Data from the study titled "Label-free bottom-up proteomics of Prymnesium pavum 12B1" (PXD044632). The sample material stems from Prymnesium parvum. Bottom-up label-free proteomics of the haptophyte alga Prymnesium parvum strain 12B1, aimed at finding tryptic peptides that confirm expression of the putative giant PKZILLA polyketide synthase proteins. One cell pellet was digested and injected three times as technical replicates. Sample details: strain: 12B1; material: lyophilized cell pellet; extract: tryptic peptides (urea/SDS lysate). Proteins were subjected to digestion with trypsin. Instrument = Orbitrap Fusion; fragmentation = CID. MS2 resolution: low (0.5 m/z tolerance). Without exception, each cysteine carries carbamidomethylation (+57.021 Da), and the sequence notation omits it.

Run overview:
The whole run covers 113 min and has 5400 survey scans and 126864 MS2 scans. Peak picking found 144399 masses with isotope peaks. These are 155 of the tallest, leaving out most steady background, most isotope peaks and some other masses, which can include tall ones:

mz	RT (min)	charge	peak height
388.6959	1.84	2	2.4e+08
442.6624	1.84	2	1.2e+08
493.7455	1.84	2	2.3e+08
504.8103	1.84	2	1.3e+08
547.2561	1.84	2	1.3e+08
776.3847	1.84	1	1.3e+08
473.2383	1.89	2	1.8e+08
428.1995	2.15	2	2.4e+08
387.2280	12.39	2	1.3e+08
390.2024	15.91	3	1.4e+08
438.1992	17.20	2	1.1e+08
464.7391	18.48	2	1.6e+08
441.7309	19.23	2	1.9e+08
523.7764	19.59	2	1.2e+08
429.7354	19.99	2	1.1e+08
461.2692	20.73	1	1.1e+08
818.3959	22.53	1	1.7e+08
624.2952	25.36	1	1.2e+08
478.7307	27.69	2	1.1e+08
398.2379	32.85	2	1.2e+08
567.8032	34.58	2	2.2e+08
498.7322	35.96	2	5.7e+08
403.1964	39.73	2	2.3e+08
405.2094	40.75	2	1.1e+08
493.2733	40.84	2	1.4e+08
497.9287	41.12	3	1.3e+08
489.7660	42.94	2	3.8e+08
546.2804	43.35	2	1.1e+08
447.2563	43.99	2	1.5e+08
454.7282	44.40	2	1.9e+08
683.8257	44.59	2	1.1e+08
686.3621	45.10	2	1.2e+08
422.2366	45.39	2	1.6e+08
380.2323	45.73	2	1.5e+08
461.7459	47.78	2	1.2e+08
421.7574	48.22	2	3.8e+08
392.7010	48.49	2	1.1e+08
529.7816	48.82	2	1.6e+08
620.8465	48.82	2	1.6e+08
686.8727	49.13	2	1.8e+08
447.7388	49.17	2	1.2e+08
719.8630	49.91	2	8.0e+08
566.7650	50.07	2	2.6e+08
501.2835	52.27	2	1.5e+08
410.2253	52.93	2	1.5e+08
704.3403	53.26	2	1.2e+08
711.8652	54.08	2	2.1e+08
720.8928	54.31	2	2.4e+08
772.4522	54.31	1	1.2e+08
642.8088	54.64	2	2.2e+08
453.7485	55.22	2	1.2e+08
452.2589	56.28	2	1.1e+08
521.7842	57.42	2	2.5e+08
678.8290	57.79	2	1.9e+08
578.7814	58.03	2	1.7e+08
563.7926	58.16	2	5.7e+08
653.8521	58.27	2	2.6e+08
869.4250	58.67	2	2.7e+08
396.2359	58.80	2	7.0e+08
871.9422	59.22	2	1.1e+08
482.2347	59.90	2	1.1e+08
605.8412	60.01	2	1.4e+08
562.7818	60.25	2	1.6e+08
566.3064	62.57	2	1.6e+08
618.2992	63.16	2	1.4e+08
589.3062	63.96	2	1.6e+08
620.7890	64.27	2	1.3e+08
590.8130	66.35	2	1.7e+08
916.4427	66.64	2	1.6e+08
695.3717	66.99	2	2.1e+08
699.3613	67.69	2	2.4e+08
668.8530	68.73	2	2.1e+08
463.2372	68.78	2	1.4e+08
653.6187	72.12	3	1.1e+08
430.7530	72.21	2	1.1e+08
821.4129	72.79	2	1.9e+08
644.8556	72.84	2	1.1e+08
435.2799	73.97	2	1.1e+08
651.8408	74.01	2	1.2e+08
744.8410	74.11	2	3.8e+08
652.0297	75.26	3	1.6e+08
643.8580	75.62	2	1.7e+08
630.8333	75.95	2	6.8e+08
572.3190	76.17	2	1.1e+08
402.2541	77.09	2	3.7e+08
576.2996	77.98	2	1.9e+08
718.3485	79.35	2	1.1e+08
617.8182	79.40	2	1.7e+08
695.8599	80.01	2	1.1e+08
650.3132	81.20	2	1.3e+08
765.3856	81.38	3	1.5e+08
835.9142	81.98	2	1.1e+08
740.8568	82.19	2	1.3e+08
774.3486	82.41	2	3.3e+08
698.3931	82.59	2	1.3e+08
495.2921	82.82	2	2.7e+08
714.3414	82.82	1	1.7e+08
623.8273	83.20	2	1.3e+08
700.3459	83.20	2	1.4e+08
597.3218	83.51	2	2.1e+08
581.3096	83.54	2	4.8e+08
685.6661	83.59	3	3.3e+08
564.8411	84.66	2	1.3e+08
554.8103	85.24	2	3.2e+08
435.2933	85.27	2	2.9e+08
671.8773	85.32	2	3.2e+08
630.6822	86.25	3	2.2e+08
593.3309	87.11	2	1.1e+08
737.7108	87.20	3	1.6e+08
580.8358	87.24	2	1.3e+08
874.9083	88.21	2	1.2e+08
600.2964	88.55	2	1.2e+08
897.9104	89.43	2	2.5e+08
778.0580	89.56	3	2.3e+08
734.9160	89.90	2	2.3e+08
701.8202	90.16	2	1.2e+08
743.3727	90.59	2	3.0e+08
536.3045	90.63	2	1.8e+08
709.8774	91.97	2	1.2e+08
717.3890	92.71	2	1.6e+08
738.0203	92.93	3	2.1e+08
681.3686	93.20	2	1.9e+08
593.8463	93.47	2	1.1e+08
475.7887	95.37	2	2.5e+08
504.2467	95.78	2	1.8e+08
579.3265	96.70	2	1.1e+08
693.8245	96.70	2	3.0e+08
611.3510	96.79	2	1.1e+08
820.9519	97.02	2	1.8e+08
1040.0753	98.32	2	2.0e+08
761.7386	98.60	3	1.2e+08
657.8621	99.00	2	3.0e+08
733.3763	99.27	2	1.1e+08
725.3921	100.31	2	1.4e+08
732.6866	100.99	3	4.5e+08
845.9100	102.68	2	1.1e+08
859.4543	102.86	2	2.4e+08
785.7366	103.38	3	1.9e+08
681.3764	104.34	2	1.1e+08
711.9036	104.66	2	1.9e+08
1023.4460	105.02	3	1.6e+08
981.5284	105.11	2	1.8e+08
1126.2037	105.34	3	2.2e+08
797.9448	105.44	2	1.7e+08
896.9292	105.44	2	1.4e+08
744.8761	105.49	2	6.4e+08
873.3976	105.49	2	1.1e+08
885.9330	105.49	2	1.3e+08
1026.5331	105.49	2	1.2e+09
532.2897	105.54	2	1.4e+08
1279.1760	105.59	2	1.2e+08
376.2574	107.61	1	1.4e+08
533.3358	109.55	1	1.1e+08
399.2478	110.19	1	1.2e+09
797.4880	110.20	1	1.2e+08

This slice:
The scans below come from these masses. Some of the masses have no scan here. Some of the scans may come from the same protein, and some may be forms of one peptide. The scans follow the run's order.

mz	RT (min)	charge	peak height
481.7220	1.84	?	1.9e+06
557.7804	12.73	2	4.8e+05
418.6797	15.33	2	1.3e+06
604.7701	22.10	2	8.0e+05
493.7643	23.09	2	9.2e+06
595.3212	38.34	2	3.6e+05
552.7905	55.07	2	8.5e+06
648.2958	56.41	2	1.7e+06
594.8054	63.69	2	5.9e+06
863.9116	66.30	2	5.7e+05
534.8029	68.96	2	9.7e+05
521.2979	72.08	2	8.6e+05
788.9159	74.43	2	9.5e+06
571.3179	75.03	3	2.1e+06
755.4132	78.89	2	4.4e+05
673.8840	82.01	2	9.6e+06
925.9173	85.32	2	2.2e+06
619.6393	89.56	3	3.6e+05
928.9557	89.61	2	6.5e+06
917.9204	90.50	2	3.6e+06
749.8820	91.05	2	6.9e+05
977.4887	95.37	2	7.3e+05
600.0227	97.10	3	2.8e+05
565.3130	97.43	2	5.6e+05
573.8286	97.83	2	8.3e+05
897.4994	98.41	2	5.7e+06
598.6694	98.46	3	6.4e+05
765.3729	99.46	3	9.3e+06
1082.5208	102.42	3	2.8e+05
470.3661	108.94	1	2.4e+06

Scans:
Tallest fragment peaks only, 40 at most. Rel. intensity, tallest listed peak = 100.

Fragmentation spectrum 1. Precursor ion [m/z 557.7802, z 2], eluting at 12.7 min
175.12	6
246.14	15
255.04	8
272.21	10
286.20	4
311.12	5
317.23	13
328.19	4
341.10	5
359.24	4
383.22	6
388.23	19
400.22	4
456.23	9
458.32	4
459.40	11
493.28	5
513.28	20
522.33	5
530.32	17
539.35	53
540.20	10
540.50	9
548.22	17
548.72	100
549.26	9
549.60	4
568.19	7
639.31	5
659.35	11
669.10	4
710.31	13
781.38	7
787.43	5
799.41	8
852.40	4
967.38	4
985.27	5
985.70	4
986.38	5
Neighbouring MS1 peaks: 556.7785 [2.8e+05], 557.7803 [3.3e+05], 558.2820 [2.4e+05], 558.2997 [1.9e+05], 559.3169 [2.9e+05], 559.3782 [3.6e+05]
Assignments: 175.12 (y1); 246.14 (y2); 317.23 (y3); 388.23 (y4); 459.40 (y5); 530.32 (y6); 659.35 (y7); 787.43 (y8); 458.32 (y9(2+)); 986.38 (y10); 328.19 (b3); 456.23 (b4); 513.28 (y6-NH3); 311.12 (b3-NH3); 568.19 (b5-NH3); 639.31 (b6-NH3); 710.31 (b7-NH3); 781.38 (b8-NH3); 852.40 (b9-NH3); 548.72 (prec-H2O(2+))
Sequence: QAQQEAAAAAR
Assignment confidence: secure, 99%
Lower-ranked matches: -

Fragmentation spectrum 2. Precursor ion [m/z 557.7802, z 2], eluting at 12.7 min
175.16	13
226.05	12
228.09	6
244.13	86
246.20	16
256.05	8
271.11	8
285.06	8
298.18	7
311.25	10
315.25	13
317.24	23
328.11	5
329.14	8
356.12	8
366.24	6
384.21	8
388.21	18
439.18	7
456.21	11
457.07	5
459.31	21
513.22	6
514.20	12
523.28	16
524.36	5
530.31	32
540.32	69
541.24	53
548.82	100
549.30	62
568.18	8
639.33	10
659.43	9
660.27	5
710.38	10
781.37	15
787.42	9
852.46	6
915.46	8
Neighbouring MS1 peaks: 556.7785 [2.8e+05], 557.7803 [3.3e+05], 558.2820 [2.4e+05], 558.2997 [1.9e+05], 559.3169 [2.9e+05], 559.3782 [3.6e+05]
Same precursor as scan 1 and at about the same time. The peaks in common include scan 1's y1, y2, y3, y4, y5, y6, y7 and y8.
Assignments: 175.16 (y1); 246.20 (y2); 317.24 (y3); 388.21 (y4); 459.31 (y5); 530.31 (y6); 659.43 (y7); 787.42 (y8); 915.46 (y9); 328.11 (b3); 456.21 (b4); 228.09 (y2-H2O); 513.22 (y6-NH3); 311.25 (b3-NH3); 439.18 (b4-NH3); 568.18 (b5-NH3); 639.33 (b6-NH3); 710.38 (b7-NH3); 781.37 (b8-NH3); 852.46 (b9-NH3); 548.82 (prec-H2O(2+)); 660.27 (y7+i)
Sequence: QAQQEAAAAAR
Assignment confidence: secure, 99%
Lower-ranked matches: -

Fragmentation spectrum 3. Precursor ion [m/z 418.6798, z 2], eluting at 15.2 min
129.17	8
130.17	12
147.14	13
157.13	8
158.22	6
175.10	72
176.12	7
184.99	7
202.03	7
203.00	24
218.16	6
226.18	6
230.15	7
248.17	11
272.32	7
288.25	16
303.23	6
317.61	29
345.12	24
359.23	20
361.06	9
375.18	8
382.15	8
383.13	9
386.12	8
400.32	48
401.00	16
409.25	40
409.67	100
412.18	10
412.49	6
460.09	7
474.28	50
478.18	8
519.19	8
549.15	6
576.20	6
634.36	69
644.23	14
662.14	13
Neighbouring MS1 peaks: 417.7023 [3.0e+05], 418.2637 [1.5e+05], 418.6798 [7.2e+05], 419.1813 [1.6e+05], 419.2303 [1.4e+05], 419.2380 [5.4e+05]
Assignments: 288.25 (y2); 359.23 (y3); 474.28 (y4); 634.36 (y5); 317.61 (y5(2+)); 203.00 (b2); 478.18 (b4); 549.15 (b5); 662.14 (b6); 157.13 (y1-H2O); 184.99 (b2-H2O); 345.12 (b3-H2O); 460.09 (b4-H2O); 644.23 (b6-H2O); 175.10 (y1 or a2); 409.67 (prec-H2O(2+))
Sequence: DSCDAIR
Assignment confidence: secure, 99%
Lower-ranked matches: -

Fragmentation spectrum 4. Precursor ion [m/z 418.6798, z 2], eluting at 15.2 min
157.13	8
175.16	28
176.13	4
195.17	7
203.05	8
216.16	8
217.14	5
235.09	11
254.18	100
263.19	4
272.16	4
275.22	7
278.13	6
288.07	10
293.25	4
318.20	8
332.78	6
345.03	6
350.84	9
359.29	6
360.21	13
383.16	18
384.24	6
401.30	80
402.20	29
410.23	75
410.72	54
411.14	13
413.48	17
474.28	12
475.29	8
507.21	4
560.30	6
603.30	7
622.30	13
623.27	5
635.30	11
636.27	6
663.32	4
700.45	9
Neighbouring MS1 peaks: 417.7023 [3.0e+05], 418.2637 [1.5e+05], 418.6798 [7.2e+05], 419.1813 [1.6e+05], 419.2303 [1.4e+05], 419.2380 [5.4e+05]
Same precursor as scan 3 and at about the same time. Shared peaks include that scan's b2, y2, y3 and y4.
Assignments: 288.07 (y2); 359.29 (y3); 474.28 (y4); 203.05 (b2); 157.13 (y1-H2O); 345.03 (b3-H2O); 175.16 (y1 or a2)
Sequence: DSCDAIR
Assignment confidence: probable, 95%
Lower-ranked matches: -

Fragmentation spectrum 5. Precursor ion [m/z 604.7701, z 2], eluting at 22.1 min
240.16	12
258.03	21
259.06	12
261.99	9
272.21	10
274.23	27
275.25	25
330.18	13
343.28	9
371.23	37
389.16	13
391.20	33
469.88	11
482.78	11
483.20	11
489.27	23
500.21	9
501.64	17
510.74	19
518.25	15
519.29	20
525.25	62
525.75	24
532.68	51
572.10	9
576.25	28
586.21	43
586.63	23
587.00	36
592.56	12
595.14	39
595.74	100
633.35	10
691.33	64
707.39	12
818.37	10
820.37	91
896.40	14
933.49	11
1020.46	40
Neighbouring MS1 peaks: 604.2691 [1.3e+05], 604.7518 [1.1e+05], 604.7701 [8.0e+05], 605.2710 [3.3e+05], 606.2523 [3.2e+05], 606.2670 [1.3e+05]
Assignments: 391.20 (y3); 519.29 (y5); 576.25 (y6); 691.33 (y7); 820.37 (y8); 933.49 (y9); 1020.46 (y10); 510.74 (y10(2+)); 389.16 (b4); 518.25 (b5); 633.35 (b6); 818.37 (b9); 258.03 (b3-H2O); 371.23 (b4-H2O); 500.21 (b5-H2O); 595.74 (prec-H2O(2+))
Sequence: STSIEDGGASER
Assignment confidence: secure, 99%
Lower-ranked matches: -

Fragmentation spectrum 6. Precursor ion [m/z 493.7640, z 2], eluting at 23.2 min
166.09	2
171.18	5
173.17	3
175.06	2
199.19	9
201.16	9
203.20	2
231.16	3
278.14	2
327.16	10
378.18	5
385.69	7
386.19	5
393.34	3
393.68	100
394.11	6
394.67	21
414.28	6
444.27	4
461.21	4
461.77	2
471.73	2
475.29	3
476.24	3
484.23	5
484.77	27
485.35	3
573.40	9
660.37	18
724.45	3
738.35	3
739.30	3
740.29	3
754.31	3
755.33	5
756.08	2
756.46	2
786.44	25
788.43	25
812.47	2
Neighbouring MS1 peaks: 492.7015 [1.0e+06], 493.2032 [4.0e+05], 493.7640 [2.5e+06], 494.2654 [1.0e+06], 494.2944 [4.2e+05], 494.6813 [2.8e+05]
Assignments: 175.06 (y1); 573.40 (y5); 660.37 (y6); 788.43 (y7); 444.27 (y8(2+)); 199.19 (b2); 327.16 (b3); 414.28 (b4); 812.47 (b8); 171.18 (a2); 484.77 (prec-H2O(2+))
Sequence: VVQSPDSVR
Assignment confidence: secure, 99%
Lower-ranked matches: -

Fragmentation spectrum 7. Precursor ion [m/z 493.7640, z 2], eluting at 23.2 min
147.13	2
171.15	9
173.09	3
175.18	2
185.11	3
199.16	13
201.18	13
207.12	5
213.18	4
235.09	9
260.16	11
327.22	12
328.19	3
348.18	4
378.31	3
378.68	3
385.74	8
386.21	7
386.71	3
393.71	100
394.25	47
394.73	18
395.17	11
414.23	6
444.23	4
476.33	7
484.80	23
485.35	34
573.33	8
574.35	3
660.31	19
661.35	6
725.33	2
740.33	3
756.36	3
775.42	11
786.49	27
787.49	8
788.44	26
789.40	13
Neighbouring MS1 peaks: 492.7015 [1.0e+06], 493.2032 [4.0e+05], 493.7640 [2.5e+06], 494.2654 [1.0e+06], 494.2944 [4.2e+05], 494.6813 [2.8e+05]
Same precursor as scan 6 and at about the same time. The peaks in common include scan 6's b2, b3, b4, y1, y5, y6, y7 and y8(2+).
Assignments: 175.18 (y1); 476.33 (y4); 573.33 (y5); 660.31 (y6); 788.44 (y7); 444.23 (y8(2+)); 199.16 (b2); 327.22 (b3); 414.23 (b4); 171.15 (a2); 484.80 (prec-H2O(2+)); 574.35 (y5+i); 661.35 (y6+i); 789.40 (y7+i)
Sequence: VVQSPDSVR
Assignment confidence: secure, 99%
Lower-ranked matches: -

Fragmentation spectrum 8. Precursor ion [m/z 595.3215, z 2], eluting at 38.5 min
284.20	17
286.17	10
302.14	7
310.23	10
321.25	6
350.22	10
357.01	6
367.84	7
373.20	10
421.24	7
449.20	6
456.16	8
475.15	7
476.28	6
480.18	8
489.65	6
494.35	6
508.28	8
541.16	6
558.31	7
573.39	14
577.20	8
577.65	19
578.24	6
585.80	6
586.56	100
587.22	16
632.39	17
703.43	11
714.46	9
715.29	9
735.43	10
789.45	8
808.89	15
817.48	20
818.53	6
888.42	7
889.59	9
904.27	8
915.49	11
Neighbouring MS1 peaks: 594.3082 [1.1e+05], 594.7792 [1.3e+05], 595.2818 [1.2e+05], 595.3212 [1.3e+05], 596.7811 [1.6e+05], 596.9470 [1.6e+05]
Assignments: 321.25 (y3); 632.39 (y6); 703.43 (y7); 817.48 (y8); 888.42 (y9); 494.35 (y10(2+)); 302.14 (b3); 373.20 (b4); 558.31 (b6); 284.20 (b3-H2O); 541.16 (b6-NH3); 586.56 (prec-H2O(2+)); 818.53 (y8+i)
Sequence: TTVANAPTLSSK
Assignment confidence: secure, 98%
Lower-ranked matches: -

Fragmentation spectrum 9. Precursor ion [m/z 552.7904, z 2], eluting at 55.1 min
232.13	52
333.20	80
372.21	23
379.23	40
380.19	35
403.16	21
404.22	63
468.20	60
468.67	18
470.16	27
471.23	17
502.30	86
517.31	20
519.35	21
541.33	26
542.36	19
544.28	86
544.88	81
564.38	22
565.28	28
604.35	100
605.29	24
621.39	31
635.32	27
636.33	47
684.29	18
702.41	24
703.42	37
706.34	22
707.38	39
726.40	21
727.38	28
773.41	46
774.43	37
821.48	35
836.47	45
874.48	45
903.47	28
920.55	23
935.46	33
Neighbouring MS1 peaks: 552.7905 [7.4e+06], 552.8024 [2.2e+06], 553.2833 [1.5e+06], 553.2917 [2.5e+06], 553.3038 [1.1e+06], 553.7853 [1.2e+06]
Assignments: 232.13 (y2); 379.23 (y3); 564.38 (y5); 635.32 (y6); 706.34 (y7); 517.31 (y10(2+)); 470.16 (b5); 541.33 (b6); 726.40 (b8)
Sequence: AVVEAANAFGR
Assignment confidence: secure, 99%
Lower-ranked matches: -

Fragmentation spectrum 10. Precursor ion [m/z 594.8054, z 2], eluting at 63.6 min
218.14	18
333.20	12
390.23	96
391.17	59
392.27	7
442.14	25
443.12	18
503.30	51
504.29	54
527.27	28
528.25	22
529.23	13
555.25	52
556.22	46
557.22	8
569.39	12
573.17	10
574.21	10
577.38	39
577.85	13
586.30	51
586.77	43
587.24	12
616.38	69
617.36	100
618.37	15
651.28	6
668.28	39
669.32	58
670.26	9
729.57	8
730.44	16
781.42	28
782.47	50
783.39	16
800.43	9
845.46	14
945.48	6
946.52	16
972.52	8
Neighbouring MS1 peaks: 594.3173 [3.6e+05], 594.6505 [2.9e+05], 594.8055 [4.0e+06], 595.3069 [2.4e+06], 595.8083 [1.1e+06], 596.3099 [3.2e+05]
Assignments: 218.14 (y2); 333.20 (y3); 390.23 (y4); 503.30 (y5); 616.38 (y6); 729.57 (y7); 945.48 (y9); 573.17 (b5); 442.14 (b4-H2O); 555.25 (b5-H2O); 668.28 (b6-H2O); 781.42 (b7-H2O); 586.77 (prec-NH3(2+))
Sequence: ENTDILLGDAK
Assignment confidence: secure, 99%
Lower-ranked matches: -

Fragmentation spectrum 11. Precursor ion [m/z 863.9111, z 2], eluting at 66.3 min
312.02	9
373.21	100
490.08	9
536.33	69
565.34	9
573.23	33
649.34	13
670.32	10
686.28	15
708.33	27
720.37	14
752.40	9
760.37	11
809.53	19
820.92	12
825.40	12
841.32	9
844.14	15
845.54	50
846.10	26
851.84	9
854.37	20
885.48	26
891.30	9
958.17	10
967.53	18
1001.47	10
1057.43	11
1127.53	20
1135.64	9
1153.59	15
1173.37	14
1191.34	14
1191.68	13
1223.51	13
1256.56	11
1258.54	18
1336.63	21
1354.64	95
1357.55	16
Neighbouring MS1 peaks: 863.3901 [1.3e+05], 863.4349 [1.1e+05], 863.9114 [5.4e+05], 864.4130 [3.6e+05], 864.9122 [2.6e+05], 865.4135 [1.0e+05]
Assignments: 373.21 (y3); 536.33 (y4); 708.33 (y6); 809.53 (y7); 967.53 (y9); 1127.53 (y10); 1258.54 (y11); 1357.55 (y12); 760.37 (b8); 1191.68 (b13); 1354.64 (b14); 1001.47 (b11-H2O); 1336.63 (b14-H2O)
Sequence: GAAAVVMCTGTTAYPTR
Assignment confidence: secure, 99%
Lower-ranked matches: -

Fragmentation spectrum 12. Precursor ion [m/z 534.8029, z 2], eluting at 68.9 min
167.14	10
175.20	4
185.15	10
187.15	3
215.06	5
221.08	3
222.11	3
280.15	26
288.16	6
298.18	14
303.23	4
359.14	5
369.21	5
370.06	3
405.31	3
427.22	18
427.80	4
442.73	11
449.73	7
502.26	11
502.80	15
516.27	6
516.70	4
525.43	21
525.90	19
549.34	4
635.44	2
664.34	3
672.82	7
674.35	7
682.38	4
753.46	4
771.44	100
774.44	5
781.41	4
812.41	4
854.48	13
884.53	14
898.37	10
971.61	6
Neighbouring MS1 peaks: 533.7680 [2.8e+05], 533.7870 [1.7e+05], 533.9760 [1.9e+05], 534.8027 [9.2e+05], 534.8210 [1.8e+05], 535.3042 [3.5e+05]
Assignments: 175.20 (y1); 288.16 (y2); 516.27 (y4); 674.35 (y6); 771.44 (y7); 884.53 (y8); 442.73 (y8(2+)); 971.61 (y9); 185.15 (b2); 298.18 (b3); 781.41 (b8); 167.14 (b2-H2O); 280.15 (b3-H2O); 525.90 (prec-H2O(2+))
Sequence: PSLPASVELR
Assignment confidence: secure, 99%
Lower-ranked matches: -

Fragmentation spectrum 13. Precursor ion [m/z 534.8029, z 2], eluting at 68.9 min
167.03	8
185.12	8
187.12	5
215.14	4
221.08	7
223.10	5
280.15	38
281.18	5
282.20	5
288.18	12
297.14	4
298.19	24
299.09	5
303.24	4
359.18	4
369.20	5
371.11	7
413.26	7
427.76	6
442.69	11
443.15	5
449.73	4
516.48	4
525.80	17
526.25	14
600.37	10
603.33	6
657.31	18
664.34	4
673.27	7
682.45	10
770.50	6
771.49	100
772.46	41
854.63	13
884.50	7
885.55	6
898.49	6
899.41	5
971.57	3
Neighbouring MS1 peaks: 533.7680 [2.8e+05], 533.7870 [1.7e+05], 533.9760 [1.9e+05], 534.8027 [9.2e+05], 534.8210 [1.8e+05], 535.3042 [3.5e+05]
The same precursor as scan 12 and at about the same time. Recurring here: scan 12's b2, b3, y2, y7, y8, y8(2+) and y9.
Assignments: 288.18 (y2); 603.33 (y5); 771.49 (y7); 884.50 (y8); 442.69 (y8(2+)); 971.57 (y9); 185.12 (b2); 298.19 (b3); 657.31 (y6-NH3); 167.03 (b2-H2O); 280.15 (b3-H2O); 525.80 (prec-H2O(2+)); 772.46 (y7+i)
Sequence: PSLPASVELR
Assignment confidence: secure, 98%
Lower-ranked matches: -

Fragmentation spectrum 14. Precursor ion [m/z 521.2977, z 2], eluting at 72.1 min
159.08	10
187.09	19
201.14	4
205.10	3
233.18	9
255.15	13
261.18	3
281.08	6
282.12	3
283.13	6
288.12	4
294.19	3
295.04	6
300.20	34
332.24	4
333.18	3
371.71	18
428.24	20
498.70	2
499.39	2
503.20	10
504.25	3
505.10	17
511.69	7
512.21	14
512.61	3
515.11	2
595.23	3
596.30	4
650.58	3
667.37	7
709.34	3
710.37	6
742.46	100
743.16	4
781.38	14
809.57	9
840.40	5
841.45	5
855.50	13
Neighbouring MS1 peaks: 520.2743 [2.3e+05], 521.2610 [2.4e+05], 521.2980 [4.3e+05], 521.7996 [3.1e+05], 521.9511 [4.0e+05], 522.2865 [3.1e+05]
Assignments: 288.12 (y2); 742.46 (y6); 371.71 (y6(2+)); 855.50 (y7); 428.24 (y7(2+)); 187.09 (b2); 300.20 (b3); 159.08 (a2); 512.21 (prec-H2O(2+))
Sequence: SVIPVEELR
Assignment confidence: probable, 90%
Lower-ranked matches: -

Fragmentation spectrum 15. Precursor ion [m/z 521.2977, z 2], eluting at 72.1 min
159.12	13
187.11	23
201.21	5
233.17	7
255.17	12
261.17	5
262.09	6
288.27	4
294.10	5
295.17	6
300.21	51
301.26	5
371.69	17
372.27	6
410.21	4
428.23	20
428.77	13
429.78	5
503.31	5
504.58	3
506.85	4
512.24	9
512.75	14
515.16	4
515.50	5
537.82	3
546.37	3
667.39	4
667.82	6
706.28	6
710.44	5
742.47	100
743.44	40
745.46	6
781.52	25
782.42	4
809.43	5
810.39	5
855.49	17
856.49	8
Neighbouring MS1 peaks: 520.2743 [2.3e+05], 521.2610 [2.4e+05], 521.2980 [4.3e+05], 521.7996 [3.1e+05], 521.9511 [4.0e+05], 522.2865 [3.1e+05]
Same precursor as scan 14 and at about the same time. The peaks in common include that scan's b2, b3, y2, y6, y6(2+), y7 and y7(2+).
Assignments: 288.27 (y2); 546.37 (y4); 742.47 (y6); 371.69 (y6(2+)); 855.49 (y7); 428.23 (y7(2+)); 187.11 (b2); 300.21 (b3); 159.12 (a2); 512.24 (prec-H2O(2+)); 743.44 (y6+i); 856.49 (y7+i)
Sequence: SVIPVEELR
Assignment confidence: probable, 90%
Lower-ranked matches: -

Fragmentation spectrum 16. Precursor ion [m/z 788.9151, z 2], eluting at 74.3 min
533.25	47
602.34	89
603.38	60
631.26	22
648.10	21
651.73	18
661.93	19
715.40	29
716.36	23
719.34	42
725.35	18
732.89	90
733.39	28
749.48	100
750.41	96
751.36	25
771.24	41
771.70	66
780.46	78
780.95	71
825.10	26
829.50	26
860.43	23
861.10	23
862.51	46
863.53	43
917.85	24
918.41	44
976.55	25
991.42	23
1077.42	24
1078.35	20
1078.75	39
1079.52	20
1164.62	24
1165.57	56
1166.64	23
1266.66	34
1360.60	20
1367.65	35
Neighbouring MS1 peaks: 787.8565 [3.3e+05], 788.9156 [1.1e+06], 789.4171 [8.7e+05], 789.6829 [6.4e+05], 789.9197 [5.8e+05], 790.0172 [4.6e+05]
Assignments: 602.34 (y6); 749.48 (y7); 862.51 (y8); 1077.42 (y10); 1164.62 (y11); 715.40 (b7); 1078.35 (y10+i)
Sequence: LPTTSSQLFGNNVAK
Assignment confidence: probable, 90%
Lower-ranked matches: -

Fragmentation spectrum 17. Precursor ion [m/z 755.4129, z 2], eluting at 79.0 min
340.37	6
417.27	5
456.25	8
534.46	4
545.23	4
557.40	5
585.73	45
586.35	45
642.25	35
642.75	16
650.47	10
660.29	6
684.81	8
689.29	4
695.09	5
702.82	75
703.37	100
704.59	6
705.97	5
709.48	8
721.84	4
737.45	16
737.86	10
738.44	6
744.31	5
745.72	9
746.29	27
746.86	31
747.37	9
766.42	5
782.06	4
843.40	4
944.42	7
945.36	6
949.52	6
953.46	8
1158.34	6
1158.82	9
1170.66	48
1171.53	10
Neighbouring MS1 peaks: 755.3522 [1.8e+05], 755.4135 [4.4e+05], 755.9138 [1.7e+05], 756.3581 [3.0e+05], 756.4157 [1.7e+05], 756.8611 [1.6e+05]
Assignments: 456.25 (y4); 557.40 (y5); 843.40 (y8); 944.42 (y9); 1170.66 (y11); 585.73 (y11(2+)); 642.25 (y12(2+)); 340.37 (b3); 953.46 (b9); 746.86 (prec-H2O(2+)); 1171.53 (y11+i)
Sequence: LILPETGNDTPIAR
Assignment confidence: probable, 90%
Lower-ranked matches: -

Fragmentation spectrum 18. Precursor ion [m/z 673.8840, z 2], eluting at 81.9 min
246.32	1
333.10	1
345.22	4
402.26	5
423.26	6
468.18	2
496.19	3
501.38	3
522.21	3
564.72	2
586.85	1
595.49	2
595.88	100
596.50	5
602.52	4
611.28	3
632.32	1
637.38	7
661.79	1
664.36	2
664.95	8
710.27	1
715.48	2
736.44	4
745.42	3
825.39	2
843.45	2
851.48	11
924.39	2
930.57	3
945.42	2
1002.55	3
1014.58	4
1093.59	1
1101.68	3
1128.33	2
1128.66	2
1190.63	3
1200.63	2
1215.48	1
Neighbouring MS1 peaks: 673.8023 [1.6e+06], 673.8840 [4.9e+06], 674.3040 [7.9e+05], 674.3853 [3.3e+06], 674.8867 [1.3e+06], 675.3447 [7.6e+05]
Assignments: 345.22 (y3); 402.26 (y4); 501.38 (y5); 602.52 (y6); 715.48 (y7); 843.45 (y8); 930.57 (y9); 1190.63 (y11); 595.88 (y11(2+)); 632.32 (b6); 745.42 (b7); 1002.55 (b10); 1101.68 (b11); 1200.63 (b12); 664.95 (prec-H2O(2+))
Sequence: GVPYSQLTVGVVK
Assignment confidence: secure, 99%
Lower-ranked matches: -

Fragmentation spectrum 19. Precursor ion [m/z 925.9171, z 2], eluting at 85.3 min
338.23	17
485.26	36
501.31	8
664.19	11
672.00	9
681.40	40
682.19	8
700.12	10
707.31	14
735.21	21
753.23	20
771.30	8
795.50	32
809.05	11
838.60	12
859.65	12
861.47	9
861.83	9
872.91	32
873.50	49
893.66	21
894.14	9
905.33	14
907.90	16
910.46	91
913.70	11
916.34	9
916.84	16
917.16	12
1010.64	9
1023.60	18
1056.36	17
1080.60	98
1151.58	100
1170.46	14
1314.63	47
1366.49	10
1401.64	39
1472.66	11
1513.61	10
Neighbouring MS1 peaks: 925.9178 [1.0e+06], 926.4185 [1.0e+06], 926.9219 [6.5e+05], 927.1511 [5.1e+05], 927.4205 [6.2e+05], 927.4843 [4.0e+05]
Assignments: 338.23 (y2); 485.26 (y3); 681.40 (y5); 795.50 (y6); 910.46 (y7); 1023.60 (y8); 1080.60 (y9); 1151.58 (y10); 1314.63 (y11); 1401.64 (y12); 1472.66 (y13); 809.05 (y15(2+)); 771.30 (b8); 1056.36 (b11); 1170.46 (b12); 1366.49 (b14); 1513.61 (b15); 873.50 (y16-H2O(2+)); 753.23 (b8-H2O); 916.84 (prec-H2O(2+))
Sequence: SM[Oxidation]GSASYAGIDNPVFYR
Assignment confidence: secure, 99%
Lower-ranked matches: -

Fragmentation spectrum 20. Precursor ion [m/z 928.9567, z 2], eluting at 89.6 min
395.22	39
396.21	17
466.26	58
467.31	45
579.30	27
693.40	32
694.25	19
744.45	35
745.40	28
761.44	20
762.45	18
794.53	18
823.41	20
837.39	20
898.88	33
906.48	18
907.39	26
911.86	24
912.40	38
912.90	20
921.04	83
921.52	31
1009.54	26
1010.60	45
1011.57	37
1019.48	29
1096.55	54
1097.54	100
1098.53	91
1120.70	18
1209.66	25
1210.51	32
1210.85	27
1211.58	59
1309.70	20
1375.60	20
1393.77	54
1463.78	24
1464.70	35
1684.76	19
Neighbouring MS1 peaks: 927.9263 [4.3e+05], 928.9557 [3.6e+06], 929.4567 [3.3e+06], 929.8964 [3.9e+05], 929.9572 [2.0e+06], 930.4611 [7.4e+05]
Assignments: 395.22 (y3); 466.26 (y4); 579.30 (y5); 693.40 (y6); 794.53 (y7); 1009.54 (y9); 1096.55 (y10); 1209.66 (y11); 761.44 (b7); 744.45 (b7-NH3); 907.39 (a9); 694.25 (y6+i)
Sequence: GQTFDVLSSQTNIAGYR
Assignment confidence: secure, 99%
Lower-ranked matches: -

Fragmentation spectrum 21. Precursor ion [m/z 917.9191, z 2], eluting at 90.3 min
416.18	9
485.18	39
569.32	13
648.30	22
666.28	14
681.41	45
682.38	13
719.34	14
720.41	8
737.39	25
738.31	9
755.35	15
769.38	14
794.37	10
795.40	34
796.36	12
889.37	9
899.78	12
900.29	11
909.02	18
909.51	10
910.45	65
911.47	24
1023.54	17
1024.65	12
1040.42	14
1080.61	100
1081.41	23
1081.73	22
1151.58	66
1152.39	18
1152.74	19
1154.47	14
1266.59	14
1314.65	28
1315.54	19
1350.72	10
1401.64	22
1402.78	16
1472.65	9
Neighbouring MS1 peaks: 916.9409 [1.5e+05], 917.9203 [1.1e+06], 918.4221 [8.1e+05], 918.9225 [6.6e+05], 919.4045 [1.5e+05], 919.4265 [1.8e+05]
Compared with scan 19, this peptide measures about 16.00 Da lighter. Recurring here: scan 19's y6, y7, y8, y9, y10, y11, y12 and y13. Moved by the same mass: that scan's b8 to 755.35, b11 to 1040.42, b12 to 1154.47, b14 to 1350.72.
Assignments: 485.18 (y3); 681.41 (y5); 795.40 (y6); 910.45 (y7); 1023.54 (y8); 1080.61 (y9); 1151.58 (y10); 1314.65 (y11); 1401.64 (y12); 1472.65 (y13); 755.35 (b8); 1040.42 (b11); 1154.47 (b12); 1350.72 (b14); 416.18 (b5-H2O); 666.28 (b7-H2O); 794.37 (b9-H2O); 909.02 (prec-H2O(2+)); 682.38 (y5+i); 796.36 (y6+i); 911.47 (y7+i); 1024.65 (y8+i); 1152.39 (y10+i); 1315.54 (y11+i); 1402.78 (y12+i)
Sequence: SMGSASYAGIDNPVFYR
Assignment confidence: secure, 99%
Lower-ranked matches: -

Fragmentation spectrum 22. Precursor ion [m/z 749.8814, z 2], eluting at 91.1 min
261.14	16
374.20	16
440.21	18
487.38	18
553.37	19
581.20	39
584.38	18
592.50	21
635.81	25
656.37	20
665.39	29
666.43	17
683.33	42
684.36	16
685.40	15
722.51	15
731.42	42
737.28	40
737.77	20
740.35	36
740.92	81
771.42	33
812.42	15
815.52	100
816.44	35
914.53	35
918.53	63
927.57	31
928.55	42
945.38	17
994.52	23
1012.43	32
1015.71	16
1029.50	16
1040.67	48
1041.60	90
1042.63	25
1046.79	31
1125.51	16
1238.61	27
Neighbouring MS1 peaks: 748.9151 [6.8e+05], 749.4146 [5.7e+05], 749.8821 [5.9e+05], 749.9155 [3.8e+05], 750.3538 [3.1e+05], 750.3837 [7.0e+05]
Assignments: 261.14 (y3); 374.20 (y4); 487.38 (y5); 771.42 (y8); 918.53 (y9); 1046.79 (y10); 592.50 (y11(2+)); 635.81 (y12(2+)); 581.20 (b5); 1012.43 (b9); 1125.51 (b10); 1238.61 (b11); 1029.50 (y10-NH3); 994.52 (b9-H2O); 553.37 (a5); 740.92 (prec-H2O(2+))
Sequence: [Acetyl]-ADSHQFGNILLGGK
Assignment confidence: secure, 99%
Lower-ranked matches: -

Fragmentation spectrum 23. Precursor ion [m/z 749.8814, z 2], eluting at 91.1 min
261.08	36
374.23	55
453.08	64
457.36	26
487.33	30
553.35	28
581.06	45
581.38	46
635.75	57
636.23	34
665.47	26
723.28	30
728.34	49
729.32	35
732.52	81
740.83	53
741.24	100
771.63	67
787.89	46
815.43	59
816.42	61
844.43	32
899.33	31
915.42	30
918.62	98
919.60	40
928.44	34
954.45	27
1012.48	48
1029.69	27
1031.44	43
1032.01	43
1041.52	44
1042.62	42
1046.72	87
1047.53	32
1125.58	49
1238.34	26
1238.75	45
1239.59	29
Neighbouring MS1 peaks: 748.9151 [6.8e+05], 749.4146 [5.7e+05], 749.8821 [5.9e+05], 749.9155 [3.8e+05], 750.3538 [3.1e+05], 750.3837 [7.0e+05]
Same precursor as scan 22 and at about the same time. The peaks in common include scan 22's b11, y3, y4, y5, y8, y9, y10 and y12(2+).
Assignments: 261.08 (y3); 374.23 (y4); 487.33 (y5); 771.63 (y8); 918.62 (y9); 1046.72 (y10); 636.23 (y12(2+)); 453.08 (b4); 581.38 (b5); 728.34 (b6); 899.33 (b8); 1012.48 (b9); 1125.58 (b10); 1238.75 (b11); 1029.69 (y10-NH3); 553.35 (a5); 741.24 (prec-H2O(2+)); 919.60 (y9+i); 1047.53 (y10+i); 1239.59 (b11+i)
Sequence: [Acetyl]-ADSHQFGNILLGGK
Assignment confidence: secure, 99%
Lower-ranked matches: -

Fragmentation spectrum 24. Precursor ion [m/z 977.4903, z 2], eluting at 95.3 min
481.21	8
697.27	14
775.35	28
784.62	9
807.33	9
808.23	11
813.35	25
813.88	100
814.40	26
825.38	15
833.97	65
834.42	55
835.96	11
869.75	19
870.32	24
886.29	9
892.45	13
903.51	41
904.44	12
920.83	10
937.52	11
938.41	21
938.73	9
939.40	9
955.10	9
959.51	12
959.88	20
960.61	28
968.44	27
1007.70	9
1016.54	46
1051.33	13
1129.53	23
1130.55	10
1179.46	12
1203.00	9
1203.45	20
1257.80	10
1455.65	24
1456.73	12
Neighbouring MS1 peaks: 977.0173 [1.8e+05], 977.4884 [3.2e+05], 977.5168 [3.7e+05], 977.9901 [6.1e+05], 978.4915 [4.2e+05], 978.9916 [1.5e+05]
Assignments: 775.35 (y6); 903.51 (y7); 1016.54 (y8); 1129.53 (y9); 1455.65 (y12); 833.97 (y14(2+)); 697.27 (b7); 825.38 (b8); 938.41 (b9); 1179.46 (b11); 886.29 (y7-NH3); 481.21 (b5-H2O); 807.33 (b8-H2O); 808.23 (b8-NH3); 968.44 (prec-H2O(2+)); 904.44 (y7+i); 1130.55 (y9+i); 1456.73 (y12+i)
Sequence: DTAPNPTQILQNNQLMR
Assignment confidence: secure, 99%
Lower-ranked matches: -

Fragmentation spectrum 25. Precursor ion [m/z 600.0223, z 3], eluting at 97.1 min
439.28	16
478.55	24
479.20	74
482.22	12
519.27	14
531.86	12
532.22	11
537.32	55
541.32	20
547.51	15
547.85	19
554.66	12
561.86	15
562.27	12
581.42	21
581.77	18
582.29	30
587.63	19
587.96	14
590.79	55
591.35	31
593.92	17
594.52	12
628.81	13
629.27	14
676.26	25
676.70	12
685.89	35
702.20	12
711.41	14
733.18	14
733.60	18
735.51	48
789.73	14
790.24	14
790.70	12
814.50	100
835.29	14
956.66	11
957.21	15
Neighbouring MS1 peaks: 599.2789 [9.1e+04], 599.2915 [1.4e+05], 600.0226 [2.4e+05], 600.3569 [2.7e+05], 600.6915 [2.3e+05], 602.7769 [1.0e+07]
Assignments: 676.26 (y6); 733.60 (y7); 629.27 (y11(2+)); 685.89 (y12(2+)); 735.51 (y13(2+)); 814.50 (y15(2+)); 541.32 (b6); 561.86 (b11(2+))
Sequence: VASAVLKPWLGPGVLYK
Assignment confidence: probable, 90%
Lower-ranked matches: -

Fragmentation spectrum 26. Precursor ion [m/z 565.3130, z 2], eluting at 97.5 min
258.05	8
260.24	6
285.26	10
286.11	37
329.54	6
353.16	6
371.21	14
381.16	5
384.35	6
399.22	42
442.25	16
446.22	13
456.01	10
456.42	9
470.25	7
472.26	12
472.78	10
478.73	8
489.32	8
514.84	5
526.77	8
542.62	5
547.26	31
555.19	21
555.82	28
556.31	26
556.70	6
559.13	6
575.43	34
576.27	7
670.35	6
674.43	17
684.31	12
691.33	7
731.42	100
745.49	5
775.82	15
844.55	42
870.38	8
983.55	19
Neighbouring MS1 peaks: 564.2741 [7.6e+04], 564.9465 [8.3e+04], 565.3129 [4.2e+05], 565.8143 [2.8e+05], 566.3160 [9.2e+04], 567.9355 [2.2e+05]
Assignments: 260.24 (y2); 446.22 (y3); 575.43 (y4); 674.43 (y5); 731.42 (y6); 844.55 (y7); 472.26 (y8(2+)); 286.11 (b3); 399.22 (b4); 555.19 (b6); 684.31 (b7); 870.38 (b8); 983.55 (b9); 381.16 (b4-H2O); 258.05 (a3); 371.21 (a4); 556.31 (prec-H2O(2+)); 576.27 (y4+i)
Sequence: ADVLGVEWIK
Assignment confidence: secure, 99%
Lower-ranked matches: -

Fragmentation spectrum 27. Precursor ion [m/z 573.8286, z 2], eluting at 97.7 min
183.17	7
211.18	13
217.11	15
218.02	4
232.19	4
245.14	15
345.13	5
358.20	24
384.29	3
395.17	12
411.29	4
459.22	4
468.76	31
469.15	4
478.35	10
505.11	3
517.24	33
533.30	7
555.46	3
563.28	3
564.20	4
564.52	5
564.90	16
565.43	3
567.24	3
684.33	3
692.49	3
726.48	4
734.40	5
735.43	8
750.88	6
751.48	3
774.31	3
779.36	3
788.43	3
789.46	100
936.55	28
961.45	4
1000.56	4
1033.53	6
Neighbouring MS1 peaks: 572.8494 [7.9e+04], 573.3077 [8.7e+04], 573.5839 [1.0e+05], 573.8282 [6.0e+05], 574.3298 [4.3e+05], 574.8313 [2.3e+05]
Assignments: 478.35 (y4); 692.49 (y6); 789.46 (y7); 395.17 (y7(2+)); 936.55 (y8); 468.76 (y8(2+)); 1033.53 (y9); 517.24 (y9(2+)); 211.18 (b2); 358.20 (b3); 1000.56 (b9); 183.17 (a2); 564.90 (prec-H2O(2+))
Sequence: IPFPLTPSFK
Assignment confidence: secure, 99%
Lower-ranked matches: -

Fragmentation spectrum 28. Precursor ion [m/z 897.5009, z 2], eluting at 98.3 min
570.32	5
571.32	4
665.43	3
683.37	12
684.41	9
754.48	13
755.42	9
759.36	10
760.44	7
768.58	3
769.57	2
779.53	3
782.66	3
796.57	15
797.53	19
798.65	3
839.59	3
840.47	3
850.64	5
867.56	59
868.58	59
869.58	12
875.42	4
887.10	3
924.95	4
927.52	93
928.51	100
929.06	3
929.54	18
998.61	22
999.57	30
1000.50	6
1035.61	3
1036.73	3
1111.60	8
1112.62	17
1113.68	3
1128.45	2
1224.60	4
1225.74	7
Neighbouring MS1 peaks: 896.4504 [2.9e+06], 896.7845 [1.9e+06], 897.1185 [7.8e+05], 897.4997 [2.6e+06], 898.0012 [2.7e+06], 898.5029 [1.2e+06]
Assignments: 759.36 (y9); 927.52 (y11); 998.61 (y12); 1111.60 (y13); 570.32 (b5); 683.37 (b6); 796.57 (b7); 867.56 (b8); 1035.61 (b10); 665.43 (b6-H2O); 768.58 (a7); 839.59 (a8)
Sequence: EILDVILAPAPSGGSGVAK
Assignment confidence: probable, 90%
Lower-ranked matches: -

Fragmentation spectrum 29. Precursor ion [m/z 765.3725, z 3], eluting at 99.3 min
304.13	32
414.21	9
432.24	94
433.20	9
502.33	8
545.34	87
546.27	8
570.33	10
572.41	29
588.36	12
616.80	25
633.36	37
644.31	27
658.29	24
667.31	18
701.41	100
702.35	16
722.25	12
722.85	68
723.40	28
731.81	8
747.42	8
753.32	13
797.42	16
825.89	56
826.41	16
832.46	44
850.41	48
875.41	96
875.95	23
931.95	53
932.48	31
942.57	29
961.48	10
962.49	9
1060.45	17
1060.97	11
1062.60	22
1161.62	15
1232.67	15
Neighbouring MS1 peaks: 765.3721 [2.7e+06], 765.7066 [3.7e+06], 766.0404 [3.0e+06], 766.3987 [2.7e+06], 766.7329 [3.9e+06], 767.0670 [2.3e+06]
Assignments: nothing assigned
Sequence: not identified

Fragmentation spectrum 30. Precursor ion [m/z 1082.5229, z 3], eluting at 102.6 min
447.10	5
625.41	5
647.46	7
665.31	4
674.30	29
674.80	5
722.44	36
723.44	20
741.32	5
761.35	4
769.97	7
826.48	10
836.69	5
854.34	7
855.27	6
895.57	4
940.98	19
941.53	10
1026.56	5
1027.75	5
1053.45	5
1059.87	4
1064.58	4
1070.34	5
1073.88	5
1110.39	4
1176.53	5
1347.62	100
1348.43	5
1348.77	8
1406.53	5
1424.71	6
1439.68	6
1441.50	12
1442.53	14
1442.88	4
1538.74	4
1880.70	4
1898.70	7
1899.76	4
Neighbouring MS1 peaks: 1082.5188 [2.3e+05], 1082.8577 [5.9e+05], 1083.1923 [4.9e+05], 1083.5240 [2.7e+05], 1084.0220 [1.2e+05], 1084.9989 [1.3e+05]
Assignments: 647.46 (y6); 1347.62 (y12); 674.30 (y12(2+)); 854.34 (y15(2+)); 1053.45 (y20(2+)); 1110.39 (y21(2+)); 826.48 (b9); 1026.56 (b11); 1439.68 (b16); 1538.74 (b17); 769.97 (b17(2+)); 940.98 (b20-H2O(2+)); 1348.43 (y12+i)
Sequence: AGSVIVDLAAENGGNAVCTVPDEM[Oxidation]IVTENGVK
Assignment confidence: probable, 90%
Lower-ranked matches: -

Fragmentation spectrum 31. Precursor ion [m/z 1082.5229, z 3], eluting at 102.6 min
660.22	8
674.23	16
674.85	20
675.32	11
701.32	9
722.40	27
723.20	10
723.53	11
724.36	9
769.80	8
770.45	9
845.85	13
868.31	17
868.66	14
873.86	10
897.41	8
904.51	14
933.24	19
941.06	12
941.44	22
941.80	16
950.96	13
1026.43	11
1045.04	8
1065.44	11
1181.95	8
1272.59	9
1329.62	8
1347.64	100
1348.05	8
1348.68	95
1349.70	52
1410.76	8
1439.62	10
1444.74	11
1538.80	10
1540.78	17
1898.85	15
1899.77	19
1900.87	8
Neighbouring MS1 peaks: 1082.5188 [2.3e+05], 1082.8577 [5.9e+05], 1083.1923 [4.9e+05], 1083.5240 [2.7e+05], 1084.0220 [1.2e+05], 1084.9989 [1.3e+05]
The same precursor as scan 30 and at about the same time. Recurring here: that scan's b11, b16, b17, b17(2+), y12 and y12(2+).
Assignments: 1347.64 (y12); 674.23 (y12(2+)); 897.41 (b10); 1026.43 (b11); 1439.62 (b16); 1538.80 (b17); 769.80 (b17(2+)); 1898.85 (b20); 1329.62 (y12-H2O); 941.06 (b20-H2O(2+)); 1899.77 (b20+i)
Sequence: AGSVIVDLAAENGGNAVCTVPDEM[Oxidation]IVTENGVK
Assignment confidence: uncertain, 60%
Lower-ranked matches: other - uncertain, 40%

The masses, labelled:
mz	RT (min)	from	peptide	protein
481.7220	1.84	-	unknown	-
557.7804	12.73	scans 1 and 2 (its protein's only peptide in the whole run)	QAQQEAAAAAR	DNA/RNA-binding protein Kin17 WH-like domain-containing protein (A0AB34JGC7) (rests on one peptide)
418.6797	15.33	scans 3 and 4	DSCDAIR	NAD(P) transhydrogenase, mitochondrial (A0AB34K939)
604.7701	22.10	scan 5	STSIEDGGASER	PH domain-containing protein (A0AB34IWN7)
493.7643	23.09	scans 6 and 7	VVQSPDSVR	NAD(P) transhydrogenase, mitochondrial (A0AB34K939)
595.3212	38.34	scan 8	TTVANAPTLSSK	PH domain-containing protein (A0AB34IWN7)
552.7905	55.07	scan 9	AVVEAANAFGR	NAD(P) transhydrogenase, mitochondrial (A0AB34K939)
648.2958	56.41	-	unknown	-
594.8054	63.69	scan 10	ENTDILLGDAK	NAD(P) transhydrogenase, mitochondrial (A0AB34K939)
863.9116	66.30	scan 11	GAAAVVMCTGTTAYPTR	NAD(P)-binding domain-containing protein (A0AB34IUB5)
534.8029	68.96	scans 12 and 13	PSLPASVELR	NAD(P)-binding domain-containing protein (A0AB34IUB5)
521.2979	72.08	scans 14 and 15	SVIPVEELR	PH domain-containing protein (A0AB34IWN7)
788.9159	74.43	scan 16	LPTTSSQLFGNNVAK	NAD(P) transhydrogenase, mitochondrial (A0AB34K939)
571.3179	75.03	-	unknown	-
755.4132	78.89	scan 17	LILPETGNDTPIAR	Uncharacterized protein (A0AB34J4I1)
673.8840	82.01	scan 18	GVPYSQLTVGVVK	NAD(P) transhydrogenase, mitochondrial (A0AB34K939)
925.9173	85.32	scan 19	SM[Oxidation]GSASYAGIDNPVFYR	NAD(P) transhydrogenase, mitochondrial (A0AB34K939)
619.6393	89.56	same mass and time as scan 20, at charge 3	GQTFDVLSSQTNIAGYR	NAD(P) transhydrogenase, mitochondrial (A0AB34K939)
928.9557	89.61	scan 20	GQTFDVLSSQTNIAGYR	NAD(P) transhydrogenase, mitochondrial (A0AB34K939)
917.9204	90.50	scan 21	SMGSASYAGIDNPVFYR	NAD(P) transhydrogenase, mitochondrial (A0AB34K939)
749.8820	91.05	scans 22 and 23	[Acetyl]-ADSHQFGNILLGGK	FACT complex subunit SSRP1 (A0AB34JRZ7)
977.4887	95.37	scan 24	DTAPNPTQILQNNQLMR	ER membrane protein complex subunit 3 (A0AB34JBN8)
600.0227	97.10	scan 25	VASAVLKPWLGPGVLYK	PH domain-containing protein (A0AB34IWN7)
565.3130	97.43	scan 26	ADVLGVEWIK	FACT complex subunit SSRP1 (A0AB34JRZ7)
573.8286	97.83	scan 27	IPFPLTPSFK	ER membrane protein complex subunit 3 (A0AB34JBN8)
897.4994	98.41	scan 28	EILDVILAPAPSGGSGVAK	NAD(P) transhydrogenase, mitochondrial (A0AB34K939)
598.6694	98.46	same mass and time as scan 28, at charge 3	EILDVILAPAPSGGSGVAK	NAD(P) transhydrogenase, mitochondrial (A0AB34K939)
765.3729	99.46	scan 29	unknown	-
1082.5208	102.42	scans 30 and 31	AGSVIVDLAAENGGNAVCTVPDEM[Oxidation]IVTENGVK	NAD(P) transhydrogenase, mitochondrial (A0AB34K939)
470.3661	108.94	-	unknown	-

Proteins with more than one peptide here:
- Scans 3, 4, 6, 7, 9, 10, 16, 18, 19, 20, 21, 28 and 30: 10 peptides of NAD(P) transhydrogenase, mitochondrial (AB1Y20_001722, A0AB34K939). These scans cover residues 72-84, 93-101, 202-229, 355-386, 397-411, 894-912 and 1052-1086 of its 1094 residues. Scan 31 may belong here too.
- Scans 5, 8, 14, 15 and 25: 4 peptides of PH domain-containing protein (AB1Y20_004597, A0AB34IWN7). These scans cover residues 167-178, 193-201, 406-417 and 694-710 of its 717 residues.
- Scans 11, 12 and 13: 2 peptides of NAD(P)-binding domain-containing protein (AB1Y20_008754, A0AB34IUB5). These scans cover residues 89-98 and 116-132 of its 335 residues.
- Scans 22, 23 and 26: 2 peptides of FACT complex subunit SSRP1 (AB1Y20_018453, A0AB34JRZ7). These scans cover residues 2-15 and 49-58 of its 686 residues.
- Scans 24 and 27: 2 peptides of ER membrane protein complex subunit 3 (AB1Y20_002421, A0AB34JBN8). These scans cover residues 39-55 and 138-147 of its 257 residues.